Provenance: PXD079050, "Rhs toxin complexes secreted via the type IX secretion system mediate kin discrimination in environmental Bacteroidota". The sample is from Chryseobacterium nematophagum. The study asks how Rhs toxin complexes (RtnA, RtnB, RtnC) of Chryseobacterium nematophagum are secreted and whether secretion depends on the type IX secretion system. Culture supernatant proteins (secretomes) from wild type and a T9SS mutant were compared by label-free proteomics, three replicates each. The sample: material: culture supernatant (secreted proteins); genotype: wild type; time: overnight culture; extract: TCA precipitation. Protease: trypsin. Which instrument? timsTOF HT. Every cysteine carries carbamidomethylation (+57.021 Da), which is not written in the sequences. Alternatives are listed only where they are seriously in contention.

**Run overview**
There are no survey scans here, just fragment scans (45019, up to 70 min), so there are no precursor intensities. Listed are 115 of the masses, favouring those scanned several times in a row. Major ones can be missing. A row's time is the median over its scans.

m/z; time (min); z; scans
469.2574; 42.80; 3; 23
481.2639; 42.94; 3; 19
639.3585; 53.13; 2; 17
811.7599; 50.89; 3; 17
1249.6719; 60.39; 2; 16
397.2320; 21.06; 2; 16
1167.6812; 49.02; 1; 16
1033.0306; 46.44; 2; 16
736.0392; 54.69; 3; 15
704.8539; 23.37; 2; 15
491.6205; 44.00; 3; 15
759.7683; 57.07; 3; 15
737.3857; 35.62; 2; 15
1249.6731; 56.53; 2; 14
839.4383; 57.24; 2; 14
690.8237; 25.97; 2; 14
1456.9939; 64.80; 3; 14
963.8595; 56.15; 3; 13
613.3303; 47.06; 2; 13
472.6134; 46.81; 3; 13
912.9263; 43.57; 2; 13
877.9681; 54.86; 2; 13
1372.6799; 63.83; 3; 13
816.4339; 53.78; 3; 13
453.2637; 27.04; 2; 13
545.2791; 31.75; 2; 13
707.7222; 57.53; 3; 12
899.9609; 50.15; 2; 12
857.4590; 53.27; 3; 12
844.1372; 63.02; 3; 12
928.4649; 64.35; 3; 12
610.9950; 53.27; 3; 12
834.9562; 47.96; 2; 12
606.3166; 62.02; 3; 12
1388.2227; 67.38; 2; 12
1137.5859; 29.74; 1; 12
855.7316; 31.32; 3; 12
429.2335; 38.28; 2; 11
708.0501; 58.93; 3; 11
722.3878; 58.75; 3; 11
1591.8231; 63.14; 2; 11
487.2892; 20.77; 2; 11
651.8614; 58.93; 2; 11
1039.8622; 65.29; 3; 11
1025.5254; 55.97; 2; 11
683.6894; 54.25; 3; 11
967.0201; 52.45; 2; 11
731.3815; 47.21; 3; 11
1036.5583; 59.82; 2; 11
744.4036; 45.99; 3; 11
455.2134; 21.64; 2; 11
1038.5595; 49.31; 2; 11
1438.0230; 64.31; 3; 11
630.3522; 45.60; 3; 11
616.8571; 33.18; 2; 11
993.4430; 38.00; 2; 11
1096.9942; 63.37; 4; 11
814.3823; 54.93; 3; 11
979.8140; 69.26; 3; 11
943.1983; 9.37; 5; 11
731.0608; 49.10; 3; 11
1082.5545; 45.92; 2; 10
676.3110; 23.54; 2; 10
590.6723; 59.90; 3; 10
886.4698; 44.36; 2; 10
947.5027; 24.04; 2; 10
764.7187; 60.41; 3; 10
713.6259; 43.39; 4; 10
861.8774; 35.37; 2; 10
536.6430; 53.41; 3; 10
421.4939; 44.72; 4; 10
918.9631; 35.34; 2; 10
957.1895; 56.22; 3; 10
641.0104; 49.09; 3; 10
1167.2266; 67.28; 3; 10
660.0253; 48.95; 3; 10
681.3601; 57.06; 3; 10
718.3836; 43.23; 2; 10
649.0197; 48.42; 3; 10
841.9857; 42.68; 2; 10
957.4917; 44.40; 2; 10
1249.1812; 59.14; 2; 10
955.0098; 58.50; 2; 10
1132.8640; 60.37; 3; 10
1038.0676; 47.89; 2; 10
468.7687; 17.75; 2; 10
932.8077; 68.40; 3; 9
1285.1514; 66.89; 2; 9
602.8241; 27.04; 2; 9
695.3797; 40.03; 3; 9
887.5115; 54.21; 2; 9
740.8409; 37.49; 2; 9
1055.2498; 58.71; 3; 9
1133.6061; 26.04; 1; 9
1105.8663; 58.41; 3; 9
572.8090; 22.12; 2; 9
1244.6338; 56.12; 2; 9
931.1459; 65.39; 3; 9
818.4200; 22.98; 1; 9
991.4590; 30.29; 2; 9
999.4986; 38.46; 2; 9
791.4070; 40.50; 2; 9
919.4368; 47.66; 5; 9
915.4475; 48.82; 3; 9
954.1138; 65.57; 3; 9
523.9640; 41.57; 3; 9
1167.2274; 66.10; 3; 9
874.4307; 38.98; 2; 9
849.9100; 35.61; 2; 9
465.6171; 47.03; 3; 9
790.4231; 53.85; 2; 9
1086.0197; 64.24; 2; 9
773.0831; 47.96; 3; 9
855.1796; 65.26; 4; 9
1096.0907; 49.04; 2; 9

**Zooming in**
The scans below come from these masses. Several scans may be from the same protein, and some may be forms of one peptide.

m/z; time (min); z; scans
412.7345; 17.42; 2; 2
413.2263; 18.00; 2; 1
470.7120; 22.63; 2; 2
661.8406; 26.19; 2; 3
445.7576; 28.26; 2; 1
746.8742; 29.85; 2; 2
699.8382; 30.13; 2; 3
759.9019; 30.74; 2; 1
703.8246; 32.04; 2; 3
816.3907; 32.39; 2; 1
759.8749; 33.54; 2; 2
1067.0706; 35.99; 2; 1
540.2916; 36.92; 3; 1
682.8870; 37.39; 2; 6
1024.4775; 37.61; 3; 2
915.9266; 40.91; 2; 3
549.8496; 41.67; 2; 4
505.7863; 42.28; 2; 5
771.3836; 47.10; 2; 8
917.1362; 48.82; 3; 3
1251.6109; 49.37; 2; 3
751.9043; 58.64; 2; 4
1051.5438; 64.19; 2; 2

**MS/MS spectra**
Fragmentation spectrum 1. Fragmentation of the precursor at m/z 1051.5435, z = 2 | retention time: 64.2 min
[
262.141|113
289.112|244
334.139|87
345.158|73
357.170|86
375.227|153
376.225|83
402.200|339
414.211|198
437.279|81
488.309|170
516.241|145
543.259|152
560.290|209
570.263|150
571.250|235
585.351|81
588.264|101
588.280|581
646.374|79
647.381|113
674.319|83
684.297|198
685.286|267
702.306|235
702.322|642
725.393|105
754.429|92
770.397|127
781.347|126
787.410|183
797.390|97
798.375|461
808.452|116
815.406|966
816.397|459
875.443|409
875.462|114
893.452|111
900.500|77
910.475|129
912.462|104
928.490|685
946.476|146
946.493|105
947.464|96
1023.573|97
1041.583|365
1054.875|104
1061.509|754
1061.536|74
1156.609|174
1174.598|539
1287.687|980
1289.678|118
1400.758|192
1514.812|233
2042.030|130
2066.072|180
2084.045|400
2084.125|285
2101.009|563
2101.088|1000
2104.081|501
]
Best hit: SSNLWNILLDANDGTILDK (confidence 50%) / SSNLWNILLDANDGTIIDK (confidence 50%)
Matched peaks (first sequence): 262.141 -> y2; 289.112 -> b3; 375.227 -> y3; 402.200 -> b4; 488.309 -> y4; 570.263 -> b5-H2O; 571.250 -> b5-NH3; 588.280 -> b5; 646.374 -> y6; 684.297 -> b6-H2O; 685.286 -> b6-NH3; 702.322 -> b6; 787.410 -> a7; 797.390 -> b7-H2O; 798.375 -> b7-NH3; 815.406 -> b7; 875.443 -> y8; 900.500 -> a8; 910.475 -> b8-H2O; 928.490 -> b8; 946.476 -> y9; 1023.573 -> b9-H2O; 1041.583 -> b9; 1061.509 -> y10; 1156.609 -> b10; 1174.598 -> y11; 1287.687 -> y12; 1400.758 -> y13; 1514.812 -> y14

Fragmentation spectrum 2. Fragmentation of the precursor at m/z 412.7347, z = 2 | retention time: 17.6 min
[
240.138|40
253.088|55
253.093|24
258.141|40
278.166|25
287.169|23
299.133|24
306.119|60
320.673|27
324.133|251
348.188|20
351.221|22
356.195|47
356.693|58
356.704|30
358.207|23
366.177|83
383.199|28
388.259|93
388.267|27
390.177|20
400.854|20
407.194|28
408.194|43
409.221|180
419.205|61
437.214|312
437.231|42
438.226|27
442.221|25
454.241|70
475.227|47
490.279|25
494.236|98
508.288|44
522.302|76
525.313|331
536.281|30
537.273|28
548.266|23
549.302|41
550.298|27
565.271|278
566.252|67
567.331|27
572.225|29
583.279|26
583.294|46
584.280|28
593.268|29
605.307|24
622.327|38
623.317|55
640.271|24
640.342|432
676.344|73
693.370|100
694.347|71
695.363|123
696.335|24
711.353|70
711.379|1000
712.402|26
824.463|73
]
Best hit: IADHLQK (confidence 99%)
Matched peaks: 253.093 -> int. DH; 258.141 -> y2-NH3; 320.673 -> y5²⁺; 324.133 -> int. ADH; 356.195 -> y6²⁺; 366.177 -> int. DHL; 388.259 -> y3; 409.221 -> a4; 419.205 -> b4-H2O; 437.214 -> b4; 494.236 -> int. DHLQ; 508.288 -> y4-NH3; 522.302 -> a5; 525.313 -> y4; 550.298 -> b5; 622.327 -> y5-H2O; 623.317 -> y5-NH3; 640.342 -> y5; 693.370 -> y6-H2O; 694.347 -> y6-NH3; 711.379 -> y6; 824.463 -> prec

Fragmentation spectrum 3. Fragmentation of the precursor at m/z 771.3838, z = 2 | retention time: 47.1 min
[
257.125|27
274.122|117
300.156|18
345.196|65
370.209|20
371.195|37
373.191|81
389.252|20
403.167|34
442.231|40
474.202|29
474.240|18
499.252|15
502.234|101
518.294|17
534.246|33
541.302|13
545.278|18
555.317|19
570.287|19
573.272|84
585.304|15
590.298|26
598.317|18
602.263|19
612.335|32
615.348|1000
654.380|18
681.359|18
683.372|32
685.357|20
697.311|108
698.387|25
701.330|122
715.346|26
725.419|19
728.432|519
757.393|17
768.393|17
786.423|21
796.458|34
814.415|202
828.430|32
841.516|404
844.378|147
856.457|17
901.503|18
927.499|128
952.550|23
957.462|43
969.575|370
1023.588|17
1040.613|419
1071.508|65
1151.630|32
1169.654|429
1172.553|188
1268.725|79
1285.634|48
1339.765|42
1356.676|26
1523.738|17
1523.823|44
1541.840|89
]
Best hit: NAAITNLFYMNNR (confidence 90%)
Matched peaks: 257.125 -> b3; 370.209 -> b4; 534.246 -> y4; 585.304 -> b6; 681.359 -> b7-NH3; 697.311 -> y5; 698.387 -> b7; 828.430 -> b8-NH3; 844.378 -> y6; 957.462 -> y7; 1071.508 -> y8; 1172.553 -> y9; 1285.634 -> y10; 1356.676 -> y11

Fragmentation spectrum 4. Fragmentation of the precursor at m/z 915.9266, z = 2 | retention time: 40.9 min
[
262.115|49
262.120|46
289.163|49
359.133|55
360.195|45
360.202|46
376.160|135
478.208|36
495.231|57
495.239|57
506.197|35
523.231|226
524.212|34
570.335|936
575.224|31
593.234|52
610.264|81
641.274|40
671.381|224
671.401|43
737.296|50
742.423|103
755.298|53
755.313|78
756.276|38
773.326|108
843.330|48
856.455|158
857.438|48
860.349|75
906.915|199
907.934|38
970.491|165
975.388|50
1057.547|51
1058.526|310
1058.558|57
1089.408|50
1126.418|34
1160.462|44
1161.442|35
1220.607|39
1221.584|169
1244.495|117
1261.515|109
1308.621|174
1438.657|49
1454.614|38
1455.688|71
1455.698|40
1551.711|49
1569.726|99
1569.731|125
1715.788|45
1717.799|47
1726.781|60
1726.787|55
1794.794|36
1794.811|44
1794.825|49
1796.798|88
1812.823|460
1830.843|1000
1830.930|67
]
Best hit: NFNFSYSN(deam)NATPLANR (confidence 85%)
Matched peaks: 262.120 -> b2; 289.163 -> y2; 359.133 -> b3-NH3; 360.202 -> y3; 376.160 -> b3; 495.239 -> a4; 506.197 -> b4-NH3; 523.231 -> b4; 570.335 -> y5; 593.234 -> b5-NH3; 610.264 -> b5; 671.381 -> y6; 742.423 -> y7; 755.313 -> b6-H2O; 773.326 -> b6; 843.330 -> b7-NH3; 856.455 -> y8; 860.349 -> b7; 906.915 -> prec-H2O²⁺; 975.388 -> b8; 1058.526 -> y10; 1160.462 -> b10; 1221.584 -> y11; 1244.495 -> b11-NH3; 1261.515 -> b11; 1308.621 -> y12; 1438.657 -> y13-NH3; 1454.614 -> b13-NH3; 1455.688 -> y13; 1551.711 -> y14-H2O; 1569.731 -> y14; 1830.843 -> prec

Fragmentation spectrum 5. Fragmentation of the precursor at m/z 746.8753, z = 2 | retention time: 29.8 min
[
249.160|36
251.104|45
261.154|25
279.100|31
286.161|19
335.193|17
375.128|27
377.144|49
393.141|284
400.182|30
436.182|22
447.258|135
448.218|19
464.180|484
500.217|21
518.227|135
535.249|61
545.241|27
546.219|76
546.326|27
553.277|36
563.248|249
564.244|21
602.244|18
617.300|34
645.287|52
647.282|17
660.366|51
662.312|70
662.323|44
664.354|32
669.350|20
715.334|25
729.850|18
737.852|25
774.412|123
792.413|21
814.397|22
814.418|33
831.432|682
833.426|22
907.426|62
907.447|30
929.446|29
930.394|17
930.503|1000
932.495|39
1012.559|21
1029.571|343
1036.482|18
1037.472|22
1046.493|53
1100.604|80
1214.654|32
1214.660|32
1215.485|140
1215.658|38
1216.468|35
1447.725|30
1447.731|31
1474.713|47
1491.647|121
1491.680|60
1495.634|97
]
Best hit: DYNAVVGNNVSVNK (confidence 99%)
Matched peaks: 251.104 -> a2; 261.154 -> y2; 279.100 -> b2; 375.128 -> b3-H2O; 393.141 -> b3; 436.182 -> a4; 447.258 -> y4; 448.218 -> int. YNAV; 464.180 -> b4; 535.249 -> a5; 545.241 -> b5-H2O; 546.219 -> b5-NH3; 546.326 -> y5; 563.248 -> b5; 645.287 -> b6-NH3; 660.366 -> y6; 662.312 -> b6; 774.412 -> y7; 814.397 -> y8-NH3; 831.432 -> y8; 930.394 -> b9-NH3; 930.503 -> y9; 1029.571 -> y10; 1046.493 -> b10; 1100.604 -> y11; 1214.654 -> y12; 1215.658 -> y12 M+1

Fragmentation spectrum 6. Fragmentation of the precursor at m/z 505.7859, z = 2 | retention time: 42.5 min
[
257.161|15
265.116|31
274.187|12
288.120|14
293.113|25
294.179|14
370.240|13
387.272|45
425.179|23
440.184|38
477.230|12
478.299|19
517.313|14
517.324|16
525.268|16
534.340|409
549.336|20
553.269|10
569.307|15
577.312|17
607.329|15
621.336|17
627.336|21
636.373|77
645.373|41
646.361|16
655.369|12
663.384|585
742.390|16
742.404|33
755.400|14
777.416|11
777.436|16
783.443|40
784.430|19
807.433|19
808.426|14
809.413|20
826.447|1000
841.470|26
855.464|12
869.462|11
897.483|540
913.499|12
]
Best hit: LAYEFIVR (confidence 99%)
Matched peaks: 257.161 -> y2-NH3; 265.116 -> int. YE-CO; 274.187 -> y2; 293.113 -> int. YE; 387.272 -> y3; 440.184 -> int. YEF; 477.230 -> b4; 517.313 -> y4-NH3; 534.340 -> y4; 553.269 -> int. YEFI; 645.373 -> y5-H2O; 646.361 -> y5-NH3; 663.384 -> y5; 809.413 -> y6-NH3; 826.447 -> y6; 897.483 -> y7

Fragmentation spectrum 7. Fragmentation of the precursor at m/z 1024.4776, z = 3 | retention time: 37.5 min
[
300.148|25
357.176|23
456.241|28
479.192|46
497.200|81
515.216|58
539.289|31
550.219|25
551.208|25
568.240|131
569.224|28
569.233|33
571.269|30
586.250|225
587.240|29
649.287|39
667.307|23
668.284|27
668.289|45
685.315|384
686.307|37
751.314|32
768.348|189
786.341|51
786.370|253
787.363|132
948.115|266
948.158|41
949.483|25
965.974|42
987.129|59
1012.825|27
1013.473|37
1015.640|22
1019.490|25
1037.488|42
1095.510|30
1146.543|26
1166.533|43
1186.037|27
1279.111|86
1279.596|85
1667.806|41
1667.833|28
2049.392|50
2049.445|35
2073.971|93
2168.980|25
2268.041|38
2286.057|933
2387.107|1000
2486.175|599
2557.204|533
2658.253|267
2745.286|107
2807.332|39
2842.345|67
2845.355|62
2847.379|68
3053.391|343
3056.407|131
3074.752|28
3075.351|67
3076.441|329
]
Best hit: NDPSTAVTPDGSFDNGIITHEYGHGISNR (confidence 90%)
Matched peaks: 357.176 -> int. PSTA; 497.200 -> b5-H2O; 515.216 -> b5; 568.240 -> b6-H2O; 569.224 -> b6-NH3; 586.250 -> b6; 667.307 -> b7-H2O; 668.289 -> b7-NH3; 685.315 -> b7; 768.348 -> b8-H2O; 786.370 -> b8; 948.115 -> y27³⁺; 1037.488 -> y19²⁺; 1166.533 -> b22²⁺; 1186.037 -> b23-H2O²⁺; 1279.111 -> y24²⁺; 1667.833 -> y15; 2073.971 -> y19; 2168.980 -> b21; 2268.041 -> y21-H2O; 2286.057 -> y21; 2387.107 -> y22; 2486.175 -> y23; 2557.204 -> y24; 2658.253 -> y25; 2745.286 -> y26; 2842.345 -> y27

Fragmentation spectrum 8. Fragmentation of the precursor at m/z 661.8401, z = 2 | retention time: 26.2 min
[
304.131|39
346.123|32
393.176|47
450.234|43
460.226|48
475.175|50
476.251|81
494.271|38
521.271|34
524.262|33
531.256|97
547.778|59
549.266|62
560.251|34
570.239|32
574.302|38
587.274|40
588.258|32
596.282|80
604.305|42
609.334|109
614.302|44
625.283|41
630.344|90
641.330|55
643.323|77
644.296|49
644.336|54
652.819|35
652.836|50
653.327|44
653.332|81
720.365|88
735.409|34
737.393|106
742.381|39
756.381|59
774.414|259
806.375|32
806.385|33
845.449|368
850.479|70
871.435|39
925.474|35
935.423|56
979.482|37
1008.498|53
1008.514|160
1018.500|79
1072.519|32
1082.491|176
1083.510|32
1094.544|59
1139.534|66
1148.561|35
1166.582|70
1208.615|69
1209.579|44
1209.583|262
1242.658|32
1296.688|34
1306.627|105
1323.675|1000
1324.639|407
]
Best hit: GVGTYAIGQGTNGK (confidence 90%)
Matched peaks: 393.176 -> int. GTYA; 460.226 -> b5-H2O; 476.251 -> y5; 521.271 -> a6; 531.256 -> b6-H2O; 549.266 -> b6; 587.274 -> y6-NH3; 604.305 -> y6; 643.323 -> y7-H2O; 644.296 -> y7-NH3; 644.336 -> b7-H2O; 652.836 -> prec-H2O²⁺; 653.327 -> prec-NH3²⁺; 774.414 -> y8; 845.449 -> y9; 1008.514 -> y10; 1148.561 -> y12-H2O; 1166.582 -> y12

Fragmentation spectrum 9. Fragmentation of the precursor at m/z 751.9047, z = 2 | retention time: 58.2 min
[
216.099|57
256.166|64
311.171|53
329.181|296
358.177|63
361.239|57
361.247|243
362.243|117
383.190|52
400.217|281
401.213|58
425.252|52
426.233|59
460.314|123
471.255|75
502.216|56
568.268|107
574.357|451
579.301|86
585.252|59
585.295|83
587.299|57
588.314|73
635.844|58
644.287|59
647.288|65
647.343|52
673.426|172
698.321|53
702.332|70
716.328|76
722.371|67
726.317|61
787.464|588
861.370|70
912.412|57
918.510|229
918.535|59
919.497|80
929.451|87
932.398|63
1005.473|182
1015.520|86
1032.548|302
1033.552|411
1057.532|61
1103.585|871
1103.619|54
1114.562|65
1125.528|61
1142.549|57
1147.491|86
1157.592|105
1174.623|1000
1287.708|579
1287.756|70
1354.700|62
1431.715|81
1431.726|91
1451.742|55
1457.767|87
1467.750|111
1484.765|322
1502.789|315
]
Best hit: SQIAANMNVNVTLK (confidence 99%)
Matched peaks: 216.099 -> b2; 256.166 -> int. IAA; 311.171 -> b3-H2O; 329.181 -> b3; 361.247 -> y3; 383.190 -> b4-NH3; 400.217 -> b4; 460.314 -> y4; 471.255 -> b5; 568.268 -> b6-NH3; 574.357 -> y5; 579.301 -> y11-NH3²⁺; 585.295 -> b6; 635.844 -> y12-NH3²⁺; 673.426 -> y6; 698.321 -> b7-H2O; 716.328 -> b7; 787.464 -> y7; 912.412 -> b9-NH3; 918.510 -> y8; 929.451 -> b9; 1015.520 -> y9-NH3; 1032.548 -> y9; 1103.585 -> y10; 1114.562 -> a11; 1125.528 -> b11-NH3; 1142.549 -> b11; 1157.592 -> y11-NH3; 1174.623 -> y11; 1287.708 -> y12; 1502.789 -> prec

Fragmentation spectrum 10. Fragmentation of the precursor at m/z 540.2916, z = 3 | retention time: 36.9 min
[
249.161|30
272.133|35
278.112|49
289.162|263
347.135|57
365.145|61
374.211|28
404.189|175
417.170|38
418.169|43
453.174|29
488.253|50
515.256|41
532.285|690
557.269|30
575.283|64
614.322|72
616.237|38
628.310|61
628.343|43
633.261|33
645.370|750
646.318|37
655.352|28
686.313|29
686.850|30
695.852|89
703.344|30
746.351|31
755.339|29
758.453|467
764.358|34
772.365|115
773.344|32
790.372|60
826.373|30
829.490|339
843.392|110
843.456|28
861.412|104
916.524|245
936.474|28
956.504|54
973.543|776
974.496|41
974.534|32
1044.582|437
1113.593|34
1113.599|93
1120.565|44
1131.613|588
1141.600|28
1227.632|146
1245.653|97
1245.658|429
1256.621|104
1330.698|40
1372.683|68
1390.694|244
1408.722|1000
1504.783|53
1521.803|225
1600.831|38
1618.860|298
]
Best hit: PIYNSAGSALIKDNR (confidence 99%)
Matched peaks: 272.133 -> y2-NH3; 278.112 -> int. YN; 289.162 -> y2; 347.135 -> int. YNS-H2O; 365.145 -> int. YNS; 374.211 -> b3; 404.189 -> y3; 488.253 -> b4; 515.256 -> y4-NH3; 532.285 -> y4; 557.269 -> b5-H2O; 575.283 -> b5; 614.322 -> y12-H2O²⁺; 628.310 -> b6-H2O; 628.343 -> y5-NH3; 645.370 -> y5; 646.318 -> b6; 686.313 -> b7-NH3; 695.852 -> y13-H2O²⁺; 703.344 -> b7; 758.453 -> y6; 772.365 -> b8-H2O; 773.344 -> b8-NH3; 790.372 -> b8; 829.490 -> y7; 861.412 -> b9; 916.524 -> y8; 973.543 -> y9; 974.496 -> b10; 1044.582 -> y10; 1113.599 -> y11-H2O; 1131.613 -> y11; 1245.653 -> y12; 1330.698 -> b13; 1408.722 -> y13; 1504.783 -> y14-NH3; 1521.803 -> y14; 1618.860 -> prec

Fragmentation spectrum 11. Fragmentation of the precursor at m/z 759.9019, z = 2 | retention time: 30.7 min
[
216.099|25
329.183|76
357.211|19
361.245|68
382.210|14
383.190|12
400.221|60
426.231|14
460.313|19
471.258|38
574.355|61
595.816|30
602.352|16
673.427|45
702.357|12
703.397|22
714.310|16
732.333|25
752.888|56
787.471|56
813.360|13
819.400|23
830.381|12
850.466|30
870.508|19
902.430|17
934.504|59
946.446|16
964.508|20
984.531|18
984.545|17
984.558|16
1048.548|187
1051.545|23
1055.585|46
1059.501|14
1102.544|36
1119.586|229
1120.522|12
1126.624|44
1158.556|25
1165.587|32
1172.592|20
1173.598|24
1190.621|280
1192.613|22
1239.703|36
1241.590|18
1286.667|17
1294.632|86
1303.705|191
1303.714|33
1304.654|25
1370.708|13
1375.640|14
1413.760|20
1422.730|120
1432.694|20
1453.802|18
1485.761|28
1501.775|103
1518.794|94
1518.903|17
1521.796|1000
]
Against scan 9, this peptide measures about 15.99 Da heavier. Shared peaks include scan 9's b3, b4, b5, y3, y4, y5, y6 and y7. Shifted by that mass: that scan's b7 to 732.333, b11 to 1158.556, y8 to 934.504, y9 to 1048.548, y10 to 1119.586.
Best hit: SQIAANM(ox)NVNVTLK (confidence 99%)
Matched peaks: 216.099 -> b2; 329.183 -> b3; 361.245 -> y3; 382.210 -> b4-H2O; 383.190 -> b4-NH3; 400.221 -> b4; 460.313 -> y4; 471.258 -> b5; 574.355 -> y5; 595.816 -> y11²⁺; 673.427 -> y6; 732.333 -> b7; 787.471 -> y7; 870.508 -> y8-CH4SO; 934.504 -> y8; 984.545 -> y9-CH4SO; 1048.548 -> y9; 1055.585 -> y10-CH4SO; 1059.501 -> b10; 1102.544 -> y10-NH3; 1119.586 -> y10; 1126.624 -> y11-CH4SO; 1158.556 -> b11; 1173.598 -> y11-NH3; 1190.621 -> y11; 1239.703 -> y12-CH4SO; 1241.590 -> b12-H2O; 1286.667 -> y12-NH3; 1303.705 -> y12; 1413.760 -> y13-H2O; 1518.794 -> prec

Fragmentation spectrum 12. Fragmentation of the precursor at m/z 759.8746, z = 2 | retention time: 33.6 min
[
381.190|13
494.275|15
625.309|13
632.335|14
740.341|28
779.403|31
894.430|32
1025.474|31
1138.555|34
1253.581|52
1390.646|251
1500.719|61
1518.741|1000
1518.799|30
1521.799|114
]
Best hit: KHDLMDFTIENR (confidence 99%)
Matched peaks: 381.190 -> b3; 494.275 -> b4; 625.309 -> b5; 632.335 -> y5; 740.341 -> b6; 779.403 -> y6; 894.430 -> y7; 1025.474 -> y8; 1138.555 -> y9; 1253.581 -> y10; 1390.646 -> y11; 1518.741 -> prec

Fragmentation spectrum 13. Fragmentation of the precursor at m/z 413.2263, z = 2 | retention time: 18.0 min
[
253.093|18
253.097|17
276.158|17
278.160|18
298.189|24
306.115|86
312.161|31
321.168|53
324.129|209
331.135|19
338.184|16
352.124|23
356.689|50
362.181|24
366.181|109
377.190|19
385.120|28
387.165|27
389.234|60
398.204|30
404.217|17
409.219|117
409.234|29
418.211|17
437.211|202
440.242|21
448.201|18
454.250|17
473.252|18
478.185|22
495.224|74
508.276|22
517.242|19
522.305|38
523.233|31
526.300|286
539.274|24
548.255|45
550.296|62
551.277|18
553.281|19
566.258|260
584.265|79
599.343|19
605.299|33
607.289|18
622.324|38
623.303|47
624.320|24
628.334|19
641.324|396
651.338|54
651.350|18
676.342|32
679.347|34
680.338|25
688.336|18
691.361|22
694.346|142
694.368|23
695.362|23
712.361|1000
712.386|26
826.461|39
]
Relative to scan 2, the neutral mass is about 0.98 Da heavier. Recurring here: scan 2's b4 and b5. Shifted by that mass, divided by the ion's charge: scan 2's y3 to 389.234, y4 to 526.300, y5 to 641.324, y5²⁺ to 321.168, y6 to 712.361.
Best hit: IADHLQ(deam)K (confidence 95%)
Matched peaks: 253.093 -> int. DH; 276.158 -> y2; 312.161 -> y5-H2O²⁺; 321.168 -> y5²⁺; 324.129 -> int. ADH; 356.689 -> y6²⁺; 389.234 -> y3; 404.217 -> prec-H2O²⁺; 409.219 -> a4; 437.211 -> b4; 495.224 -> int. DHLQ(deam); 522.305 -> a5; 526.300 -> y4; 550.296 -> b5; 623.303 -> y5-H2O; 641.324 -> y5; 651.350 -> a6; 679.347 -> b6; 694.346 -> y6-H2O; 712.361 -> y6

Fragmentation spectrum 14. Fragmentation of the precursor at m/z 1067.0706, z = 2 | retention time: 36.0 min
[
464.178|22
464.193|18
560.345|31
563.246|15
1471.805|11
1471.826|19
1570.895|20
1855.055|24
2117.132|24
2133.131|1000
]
Compared with scan 5, this peptide measures about 640.39 Da heavier. The peaks in common include that scan's b4 and b5. Shifted by that mass: scan 5's y8 to 1471.826 (y14 here), y9 to 1570.895 (y15 here), y12 to 1855.055 (y18 here).
Best hit: DYNAVVGNNVSVNKVTALQK (confidence 90%)
Matched peaks: 464.178 -> b4; 560.345 -> y5; 563.246 -> b5; 1471.826 -> y14; 1570.895 -> y15; 1855.055 -> y18; 2133.131 -> prec

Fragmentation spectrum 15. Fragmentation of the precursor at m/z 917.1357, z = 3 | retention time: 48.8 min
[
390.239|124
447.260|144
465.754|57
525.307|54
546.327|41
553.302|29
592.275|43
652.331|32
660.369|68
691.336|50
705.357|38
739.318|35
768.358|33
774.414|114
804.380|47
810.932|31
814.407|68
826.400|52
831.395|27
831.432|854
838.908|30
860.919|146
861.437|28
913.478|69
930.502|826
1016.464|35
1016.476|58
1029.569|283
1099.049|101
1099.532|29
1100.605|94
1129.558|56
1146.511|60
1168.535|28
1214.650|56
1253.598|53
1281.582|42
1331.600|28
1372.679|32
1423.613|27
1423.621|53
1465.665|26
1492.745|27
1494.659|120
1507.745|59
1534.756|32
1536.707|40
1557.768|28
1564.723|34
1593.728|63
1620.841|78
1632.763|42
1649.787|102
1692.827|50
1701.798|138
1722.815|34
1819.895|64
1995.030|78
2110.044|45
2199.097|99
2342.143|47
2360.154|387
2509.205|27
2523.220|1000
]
Compared with scan 5, this peptide measures about 1256.65 Da heavier. The peaks in common include scan 5's y5, y6, y7, y8, y9, y10, y11 and y12. Moved by the same mass: that scan's b3 to 1649.787 (b13 here), b5 to 1819.895 (b15 here).
Best hit: IIYYSDNFLKDYNAVVGNNVSVNK (confidence 99%)
Matched peaks: 390.239 -> b3; 447.260 -> y4; 465.754 -> y9²⁺; 525.307 -> a4; 546.327 -> y5; 553.302 -> b4; 660.369 -> y6; 774.414 -> y7; 814.407 -> y8-NH3; 831.432 -> y8; 860.919 -> b14²⁺; 913.478 -> y9-NH3; 930.502 -> y9; 1016.476 -> b8; 1029.569 -> y10; 1099.049 -> y20²⁺; 1100.605 -> y11; 1129.558 -> b9; 1214.650 -> y12; 1253.598 -> y22-NH3²⁺; 1372.679 -> b11; 1492.745 -> y14; 1620.841 -> y15; 1632.763 -> b13-NH3; 1649.787 -> b13; 1819.895 -> b15; 1995.030 -> y18; 2110.044 -> y19; 2342.143 -> y21-H2O; 2360.154 -> y21; 2523.220 -> y22

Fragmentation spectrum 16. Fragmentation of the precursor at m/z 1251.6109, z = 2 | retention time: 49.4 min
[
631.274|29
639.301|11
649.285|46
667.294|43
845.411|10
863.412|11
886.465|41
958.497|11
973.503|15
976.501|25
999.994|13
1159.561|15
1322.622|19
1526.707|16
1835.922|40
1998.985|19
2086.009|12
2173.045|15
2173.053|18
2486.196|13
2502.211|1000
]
Best hit: ESISSYPVLGFYDASPENTQVAK (confidence 90%)
Matched peaks: 639.301 -> a6; 649.285 -> b6-H2O; 667.294 -> b6; 845.411 -> b8-H2O; 863.412 -> b8; 886.465 -> y8; 958.497 -> b9-H2O; 973.503 -> y9; 976.501 -> b9; 999.994 -> y18²⁺; 1159.561 -> y11; 1322.622 -> y12; 1526.707 -> y14; 1835.922 -> y17; 1998.985 -> y18; 2086.009 -> y19; 2173.045 -> y20; 2502.211 -> prec

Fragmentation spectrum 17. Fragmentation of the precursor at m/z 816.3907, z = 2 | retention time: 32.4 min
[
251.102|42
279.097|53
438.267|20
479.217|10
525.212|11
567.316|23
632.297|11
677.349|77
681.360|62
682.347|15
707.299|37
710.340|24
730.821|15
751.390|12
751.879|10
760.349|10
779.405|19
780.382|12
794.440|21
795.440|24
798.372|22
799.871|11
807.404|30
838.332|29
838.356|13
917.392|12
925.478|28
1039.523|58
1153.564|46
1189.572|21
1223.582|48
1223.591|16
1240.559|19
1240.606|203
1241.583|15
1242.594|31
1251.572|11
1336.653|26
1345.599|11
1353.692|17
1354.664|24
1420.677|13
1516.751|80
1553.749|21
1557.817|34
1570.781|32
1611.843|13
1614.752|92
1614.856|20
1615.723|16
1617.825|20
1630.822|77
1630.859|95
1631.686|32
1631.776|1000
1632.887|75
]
Best hit: DYISNNMINEYKK (confidence 99%)
Matched peaks: 251.102 -> a2; 279.097 -> b2; 438.267 -> y3; 479.217 -> b4; 567.316 -> y4; 677.349 -> y11²⁺; 681.360 -> y5; 707.299 -> b6; 794.440 -> y6; 838.332 -> b7; 925.478 -> y7; 1039.523 -> y8; 1153.564 -> y9; 1223.582 -> y10-NH3; 1240.606 -> y10; 1336.653 -> y11-NH3; 1353.692 -> y11; 1516.751 -> y12; 1631.776 -> prec

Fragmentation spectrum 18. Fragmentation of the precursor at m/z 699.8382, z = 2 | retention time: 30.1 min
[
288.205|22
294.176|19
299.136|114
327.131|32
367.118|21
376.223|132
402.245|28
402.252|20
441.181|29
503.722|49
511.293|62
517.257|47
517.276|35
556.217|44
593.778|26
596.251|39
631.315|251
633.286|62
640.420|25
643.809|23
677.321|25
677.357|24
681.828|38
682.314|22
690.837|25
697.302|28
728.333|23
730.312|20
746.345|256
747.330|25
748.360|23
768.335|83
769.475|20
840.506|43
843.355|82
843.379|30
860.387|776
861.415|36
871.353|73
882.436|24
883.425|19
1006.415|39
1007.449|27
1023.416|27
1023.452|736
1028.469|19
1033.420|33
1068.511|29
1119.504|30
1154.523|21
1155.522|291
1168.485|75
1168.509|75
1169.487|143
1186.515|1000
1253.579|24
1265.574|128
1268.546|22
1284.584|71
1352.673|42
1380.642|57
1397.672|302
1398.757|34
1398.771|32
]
Best hit: LVYYNDNN(deam)NLR (confidence 90%) / LVYYNDNNN(deam)LR (confidence 5%)
Matched peaks (first sequence): 288.205 -> y2; 376.223 -> b3; 402.245 -> y3; 441.181 -> int. YYN; 503.722 -> y8-NH3²⁺; 517.276 -> y4; 631.315 -> y5; 690.837 -> prec-H2O²⁺; 728.333 -> y6-H2O; 746.345 -> y6; 843.355 -> y7-NH3; 860.387 -> y7; 1006.415 -> y8-NH3; 1023.452 -> y8; 1168.509 -> y9-H2O; 1169.487 -> y9-NH3; 1186.515 -> y9; 1268.546 -> y10-NH3

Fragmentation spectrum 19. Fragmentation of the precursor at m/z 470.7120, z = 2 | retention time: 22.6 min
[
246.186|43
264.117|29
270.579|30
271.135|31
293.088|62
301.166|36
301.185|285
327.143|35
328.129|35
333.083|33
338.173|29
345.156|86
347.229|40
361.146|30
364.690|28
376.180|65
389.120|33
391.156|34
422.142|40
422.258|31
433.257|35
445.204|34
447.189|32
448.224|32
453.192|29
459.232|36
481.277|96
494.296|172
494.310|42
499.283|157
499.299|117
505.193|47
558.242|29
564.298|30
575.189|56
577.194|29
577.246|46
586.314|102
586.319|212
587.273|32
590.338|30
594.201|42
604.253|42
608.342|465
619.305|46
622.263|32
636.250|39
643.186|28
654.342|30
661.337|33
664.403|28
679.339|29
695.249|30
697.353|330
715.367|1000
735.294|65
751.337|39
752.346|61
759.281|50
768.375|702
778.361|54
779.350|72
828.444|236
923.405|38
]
Best hit: GN(deam)CNFTVK (confidence 98%)
Matched peaks: 333.083 -> b3; 347.229 -> y3; 376.180 -> y6-NH3²⁺; 494.296 -> y4; 590.338 -> y5-H2O; 594.201 -> b5; 608.342 -> y5; 695.249 -> b6; 751.337 -> y6-NH3; 768.375 -> y6

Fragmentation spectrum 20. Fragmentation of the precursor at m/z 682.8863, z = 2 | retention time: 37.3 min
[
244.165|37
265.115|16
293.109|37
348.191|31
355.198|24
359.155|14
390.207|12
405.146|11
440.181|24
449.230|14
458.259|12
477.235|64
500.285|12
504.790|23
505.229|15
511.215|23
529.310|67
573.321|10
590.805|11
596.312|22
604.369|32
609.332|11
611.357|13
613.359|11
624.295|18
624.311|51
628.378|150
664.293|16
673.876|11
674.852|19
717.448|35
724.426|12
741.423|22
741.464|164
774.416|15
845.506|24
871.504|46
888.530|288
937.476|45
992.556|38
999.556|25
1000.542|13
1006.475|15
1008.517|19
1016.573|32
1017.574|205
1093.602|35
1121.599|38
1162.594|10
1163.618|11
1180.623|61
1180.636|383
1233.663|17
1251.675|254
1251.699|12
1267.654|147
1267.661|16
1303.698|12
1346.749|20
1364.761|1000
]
Compared with scan 6, the neutral mass is about 354.20 Da heavier. Recurring here: scan 6's b4. Moved by the same mass: scan 6's y2 to 628.378 (y5 here), y3 to 741.464 (y6 here), y4 to 888.530 (y7 here), y5 to 1017.574 (y8 here), y6 to 1180.636 (y9 here).
Best hit: LAYEFIVREPK (confidence 99%)
Matched peaks: 244.165 -> y2; 348.191 -> b3; 355.198 -> y3-H2O; 440.181 -> int. YEF; 477.235 -> b4; 500.285 -> y8-H2O²⁺; 511.215 -> int. AYEF; 529.310 -> y4; 611.357 -> y5-NH3; 628.378 -> y5; 673.876 -> prec-H2O²⁺; 741.464 -> y6; 871.504 -> y7-NH3; 888.530 -> y7; 992.556 -> b8; 999.556 -> y8-H2O; 1000.542 -> y8-NH3; 1017.574 -> y8; 1093.602 -> a9; 1121.599 -> b9; 1163.618 -> y9-NH3; 1180.636 -> y9; 1233.663 -> y10-H2O; 1251.675 -> y10; 1364.761 -> prec

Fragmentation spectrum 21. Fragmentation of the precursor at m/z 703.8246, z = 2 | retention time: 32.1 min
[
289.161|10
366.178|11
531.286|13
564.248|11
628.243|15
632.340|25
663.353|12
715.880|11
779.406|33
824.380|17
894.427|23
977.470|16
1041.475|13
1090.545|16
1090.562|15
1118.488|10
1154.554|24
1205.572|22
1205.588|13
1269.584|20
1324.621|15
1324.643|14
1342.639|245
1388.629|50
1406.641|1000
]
Against scan 12, the neutral mass is about 112.10 Da lighter. Shared peaks include that scan's y5, y6 and y7. Shifted by that mass: that scan's b6 to 628.243 (b5 here).
Best hit: HDLM(ox)DFTIENR (confidence 90%)
Matched peaks: 289.161 -> y2; 366.178 -> b3; 531.286 -> y4; 628.243 -> b5; 632.340 -> y5; 779.406 -> y6; 894.427 -> y7; 977.470 -> y8-CH4SO; 1041.475 -> y8; 1090.562 -> y9-CH4SO; 1118.488 -> b9; 1154.554 -> y9; 1205.588 -> y10-CH4SO; 1269.584 -> y10; 1406.641 -> prec

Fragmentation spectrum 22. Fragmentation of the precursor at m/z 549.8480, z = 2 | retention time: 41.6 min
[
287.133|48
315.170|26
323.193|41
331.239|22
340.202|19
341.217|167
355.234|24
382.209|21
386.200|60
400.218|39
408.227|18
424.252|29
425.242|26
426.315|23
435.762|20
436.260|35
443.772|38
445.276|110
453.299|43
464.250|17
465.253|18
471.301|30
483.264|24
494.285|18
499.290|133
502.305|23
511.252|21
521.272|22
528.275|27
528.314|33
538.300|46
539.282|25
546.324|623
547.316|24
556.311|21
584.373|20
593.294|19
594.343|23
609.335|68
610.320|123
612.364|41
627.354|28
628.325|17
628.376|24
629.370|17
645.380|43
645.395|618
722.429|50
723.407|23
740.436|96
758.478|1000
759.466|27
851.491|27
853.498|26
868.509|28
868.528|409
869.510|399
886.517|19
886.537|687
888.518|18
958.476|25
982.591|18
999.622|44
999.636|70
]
Best hit: VLQLVTNALK (confidence 99%)
Matched peaks: 287.133 -> int. TNA; 331.239 -> y3; 341.217 -> b3; 355.234 -> int. LQL; 400.218 -> int. TNAL; 443.772 -> y8²⁺; 445.276 -> y4; 528.314 -> y5-H2O; 546.324 -> y5; 645.395 -> y6; 758.478 -> y7; 868.528 -> y8-H2O; 869.510 -> y8-NH3; 886.537 -> y8; 982.591 -> y9-NH3; 999.622 -> y9

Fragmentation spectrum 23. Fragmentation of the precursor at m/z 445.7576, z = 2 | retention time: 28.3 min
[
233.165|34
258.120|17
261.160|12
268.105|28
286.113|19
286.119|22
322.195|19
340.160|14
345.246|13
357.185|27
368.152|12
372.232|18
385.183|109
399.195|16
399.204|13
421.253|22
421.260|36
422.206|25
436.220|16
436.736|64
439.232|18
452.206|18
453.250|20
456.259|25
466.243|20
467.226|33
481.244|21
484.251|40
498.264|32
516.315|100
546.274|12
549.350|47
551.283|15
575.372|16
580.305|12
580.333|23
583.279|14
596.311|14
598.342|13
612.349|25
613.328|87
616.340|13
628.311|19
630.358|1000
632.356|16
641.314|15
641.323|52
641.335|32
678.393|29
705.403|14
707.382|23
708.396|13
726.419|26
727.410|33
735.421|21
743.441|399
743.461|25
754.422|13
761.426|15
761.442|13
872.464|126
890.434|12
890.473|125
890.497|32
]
Best hit: FLNGNVVK (confidence 99%)
Matched peaks: 233.165 -> a2; 261.160 -> b2; 286.113 -> int. NGN; 345.246 -> y3; 385.183 -> int. NGNV; 516.315 -> y5; 613.328 -> y6-NH3; 628.311 -> b6-NH3; 630.358 -> y6; 726.419 -> y7-NH3; 743.441 -> y7

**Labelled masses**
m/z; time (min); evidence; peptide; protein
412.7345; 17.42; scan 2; IADHLQK; T9SS C-terminal target domain-containing protein (A0A3M7L755)
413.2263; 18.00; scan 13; IADHLQ(deam)K; T9SS C-terminal target domain-containing protein (A0A3M7L755)
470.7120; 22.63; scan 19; GN(deam)CNFTVK; T9SS C-terminal target domain-containing protein (A0A3M7L755)
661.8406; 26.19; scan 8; GVGTYAIGQGTNGK; T9SS C-terminal target domain-containing protein (A0A3M7L755)
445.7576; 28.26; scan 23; FLNGNVVK; T9SS C-terminal target domain-containing protein (A0A3M7L755)
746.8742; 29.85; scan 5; DYNAVVGNNVSVNK; T9SS C-terminal target domain-containing protein (A0A3M7L755)
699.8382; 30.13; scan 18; LVYYNDNN(deam)NLR (site uncertain); T9SS C-terminal target domain-containing protein (A0A3M7L755)
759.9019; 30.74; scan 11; SQIAANM(ox)NVNVTLK; T9SS C-terminal target domain-containing protein (A0A3M7L755)
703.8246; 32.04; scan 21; HDLM(ox)DFTIENR; T9SS C-terminal target domain-containing protein (A0A3M7L755)
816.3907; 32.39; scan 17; DYISNNMINEYKK; T9SS C-terminal target domain-containing protein (A0A3M7L755)
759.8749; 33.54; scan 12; KHDLMDFTIENR; T9SS C-terminal target domain-containing protein (A0A3M7L755)
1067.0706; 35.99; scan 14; DYNAVVGNNVSVNKVTALQK; T9SS C-terminal target domain-containing protein (A0A3M7L755)
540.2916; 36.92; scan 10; PIYNSAGSALIKDNR; T9SS C-terminal target domain-containing protein (A0A3M7L755)
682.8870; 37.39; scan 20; LAYEFIVREPK; T9SS C-terminal target domain-containing protein (A0A3M7L755)
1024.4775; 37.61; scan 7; NDPSTAVTPDGSFDNGIITHEYGHGISNR; T9SS C-terminal target domain-containing protein (A0A3M7L755)
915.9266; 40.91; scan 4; NFNFSYSN(deam)NATPLANR; T9SS C-terminal target domain-containing protein (A0A3M7L755)
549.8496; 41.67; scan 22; VLQLVTNALK; T9SS C-terminal target domain-containing protein (A0A3M7L755)
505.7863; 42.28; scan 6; LAYEFIVR; T9SS C-terminal target domain-containing protein (A0A3M7L755)
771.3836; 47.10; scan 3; NAAITNLFYMNNR; T9SS C-terminal target domain-containing protein (A0A3M7L755)
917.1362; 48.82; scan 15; IIYYSDNFLKDYNAVVGNNVSVNK; T9SS C-terminal target domain-containing protein (A0A3M7L755)
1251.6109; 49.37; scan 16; ESISSYPVLGFYDASPENTQVAK; T9SS C-terminal target domain-containing protein (A0A3M7L755)
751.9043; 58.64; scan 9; SQIAANMNVNVTLK; T9SS C-terminal target domain-containing protein (A0A3M7L755)
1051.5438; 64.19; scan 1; SSNLWNILLDANDGTILDK (I or L uncertain); T9SS C-terminal target domain-containing protein (A0A3M7L755)

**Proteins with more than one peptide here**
- Scans 1, 2, 3, 4, 5, 6, 7, 8, 9, 10, 11, 12, 13, 14, 15, 16, 17, 18, 19, 20, 21, 22 and 23: 21 peptides of T9SS C-terminal target domain-containing protein (D1632_13320, A0A3M7L755). These scans cover residues 32-55, 60-67, 76-150, 153-193, 308-336, 466-473, 524-566, 609-622 and 697-706 of its 866 residues.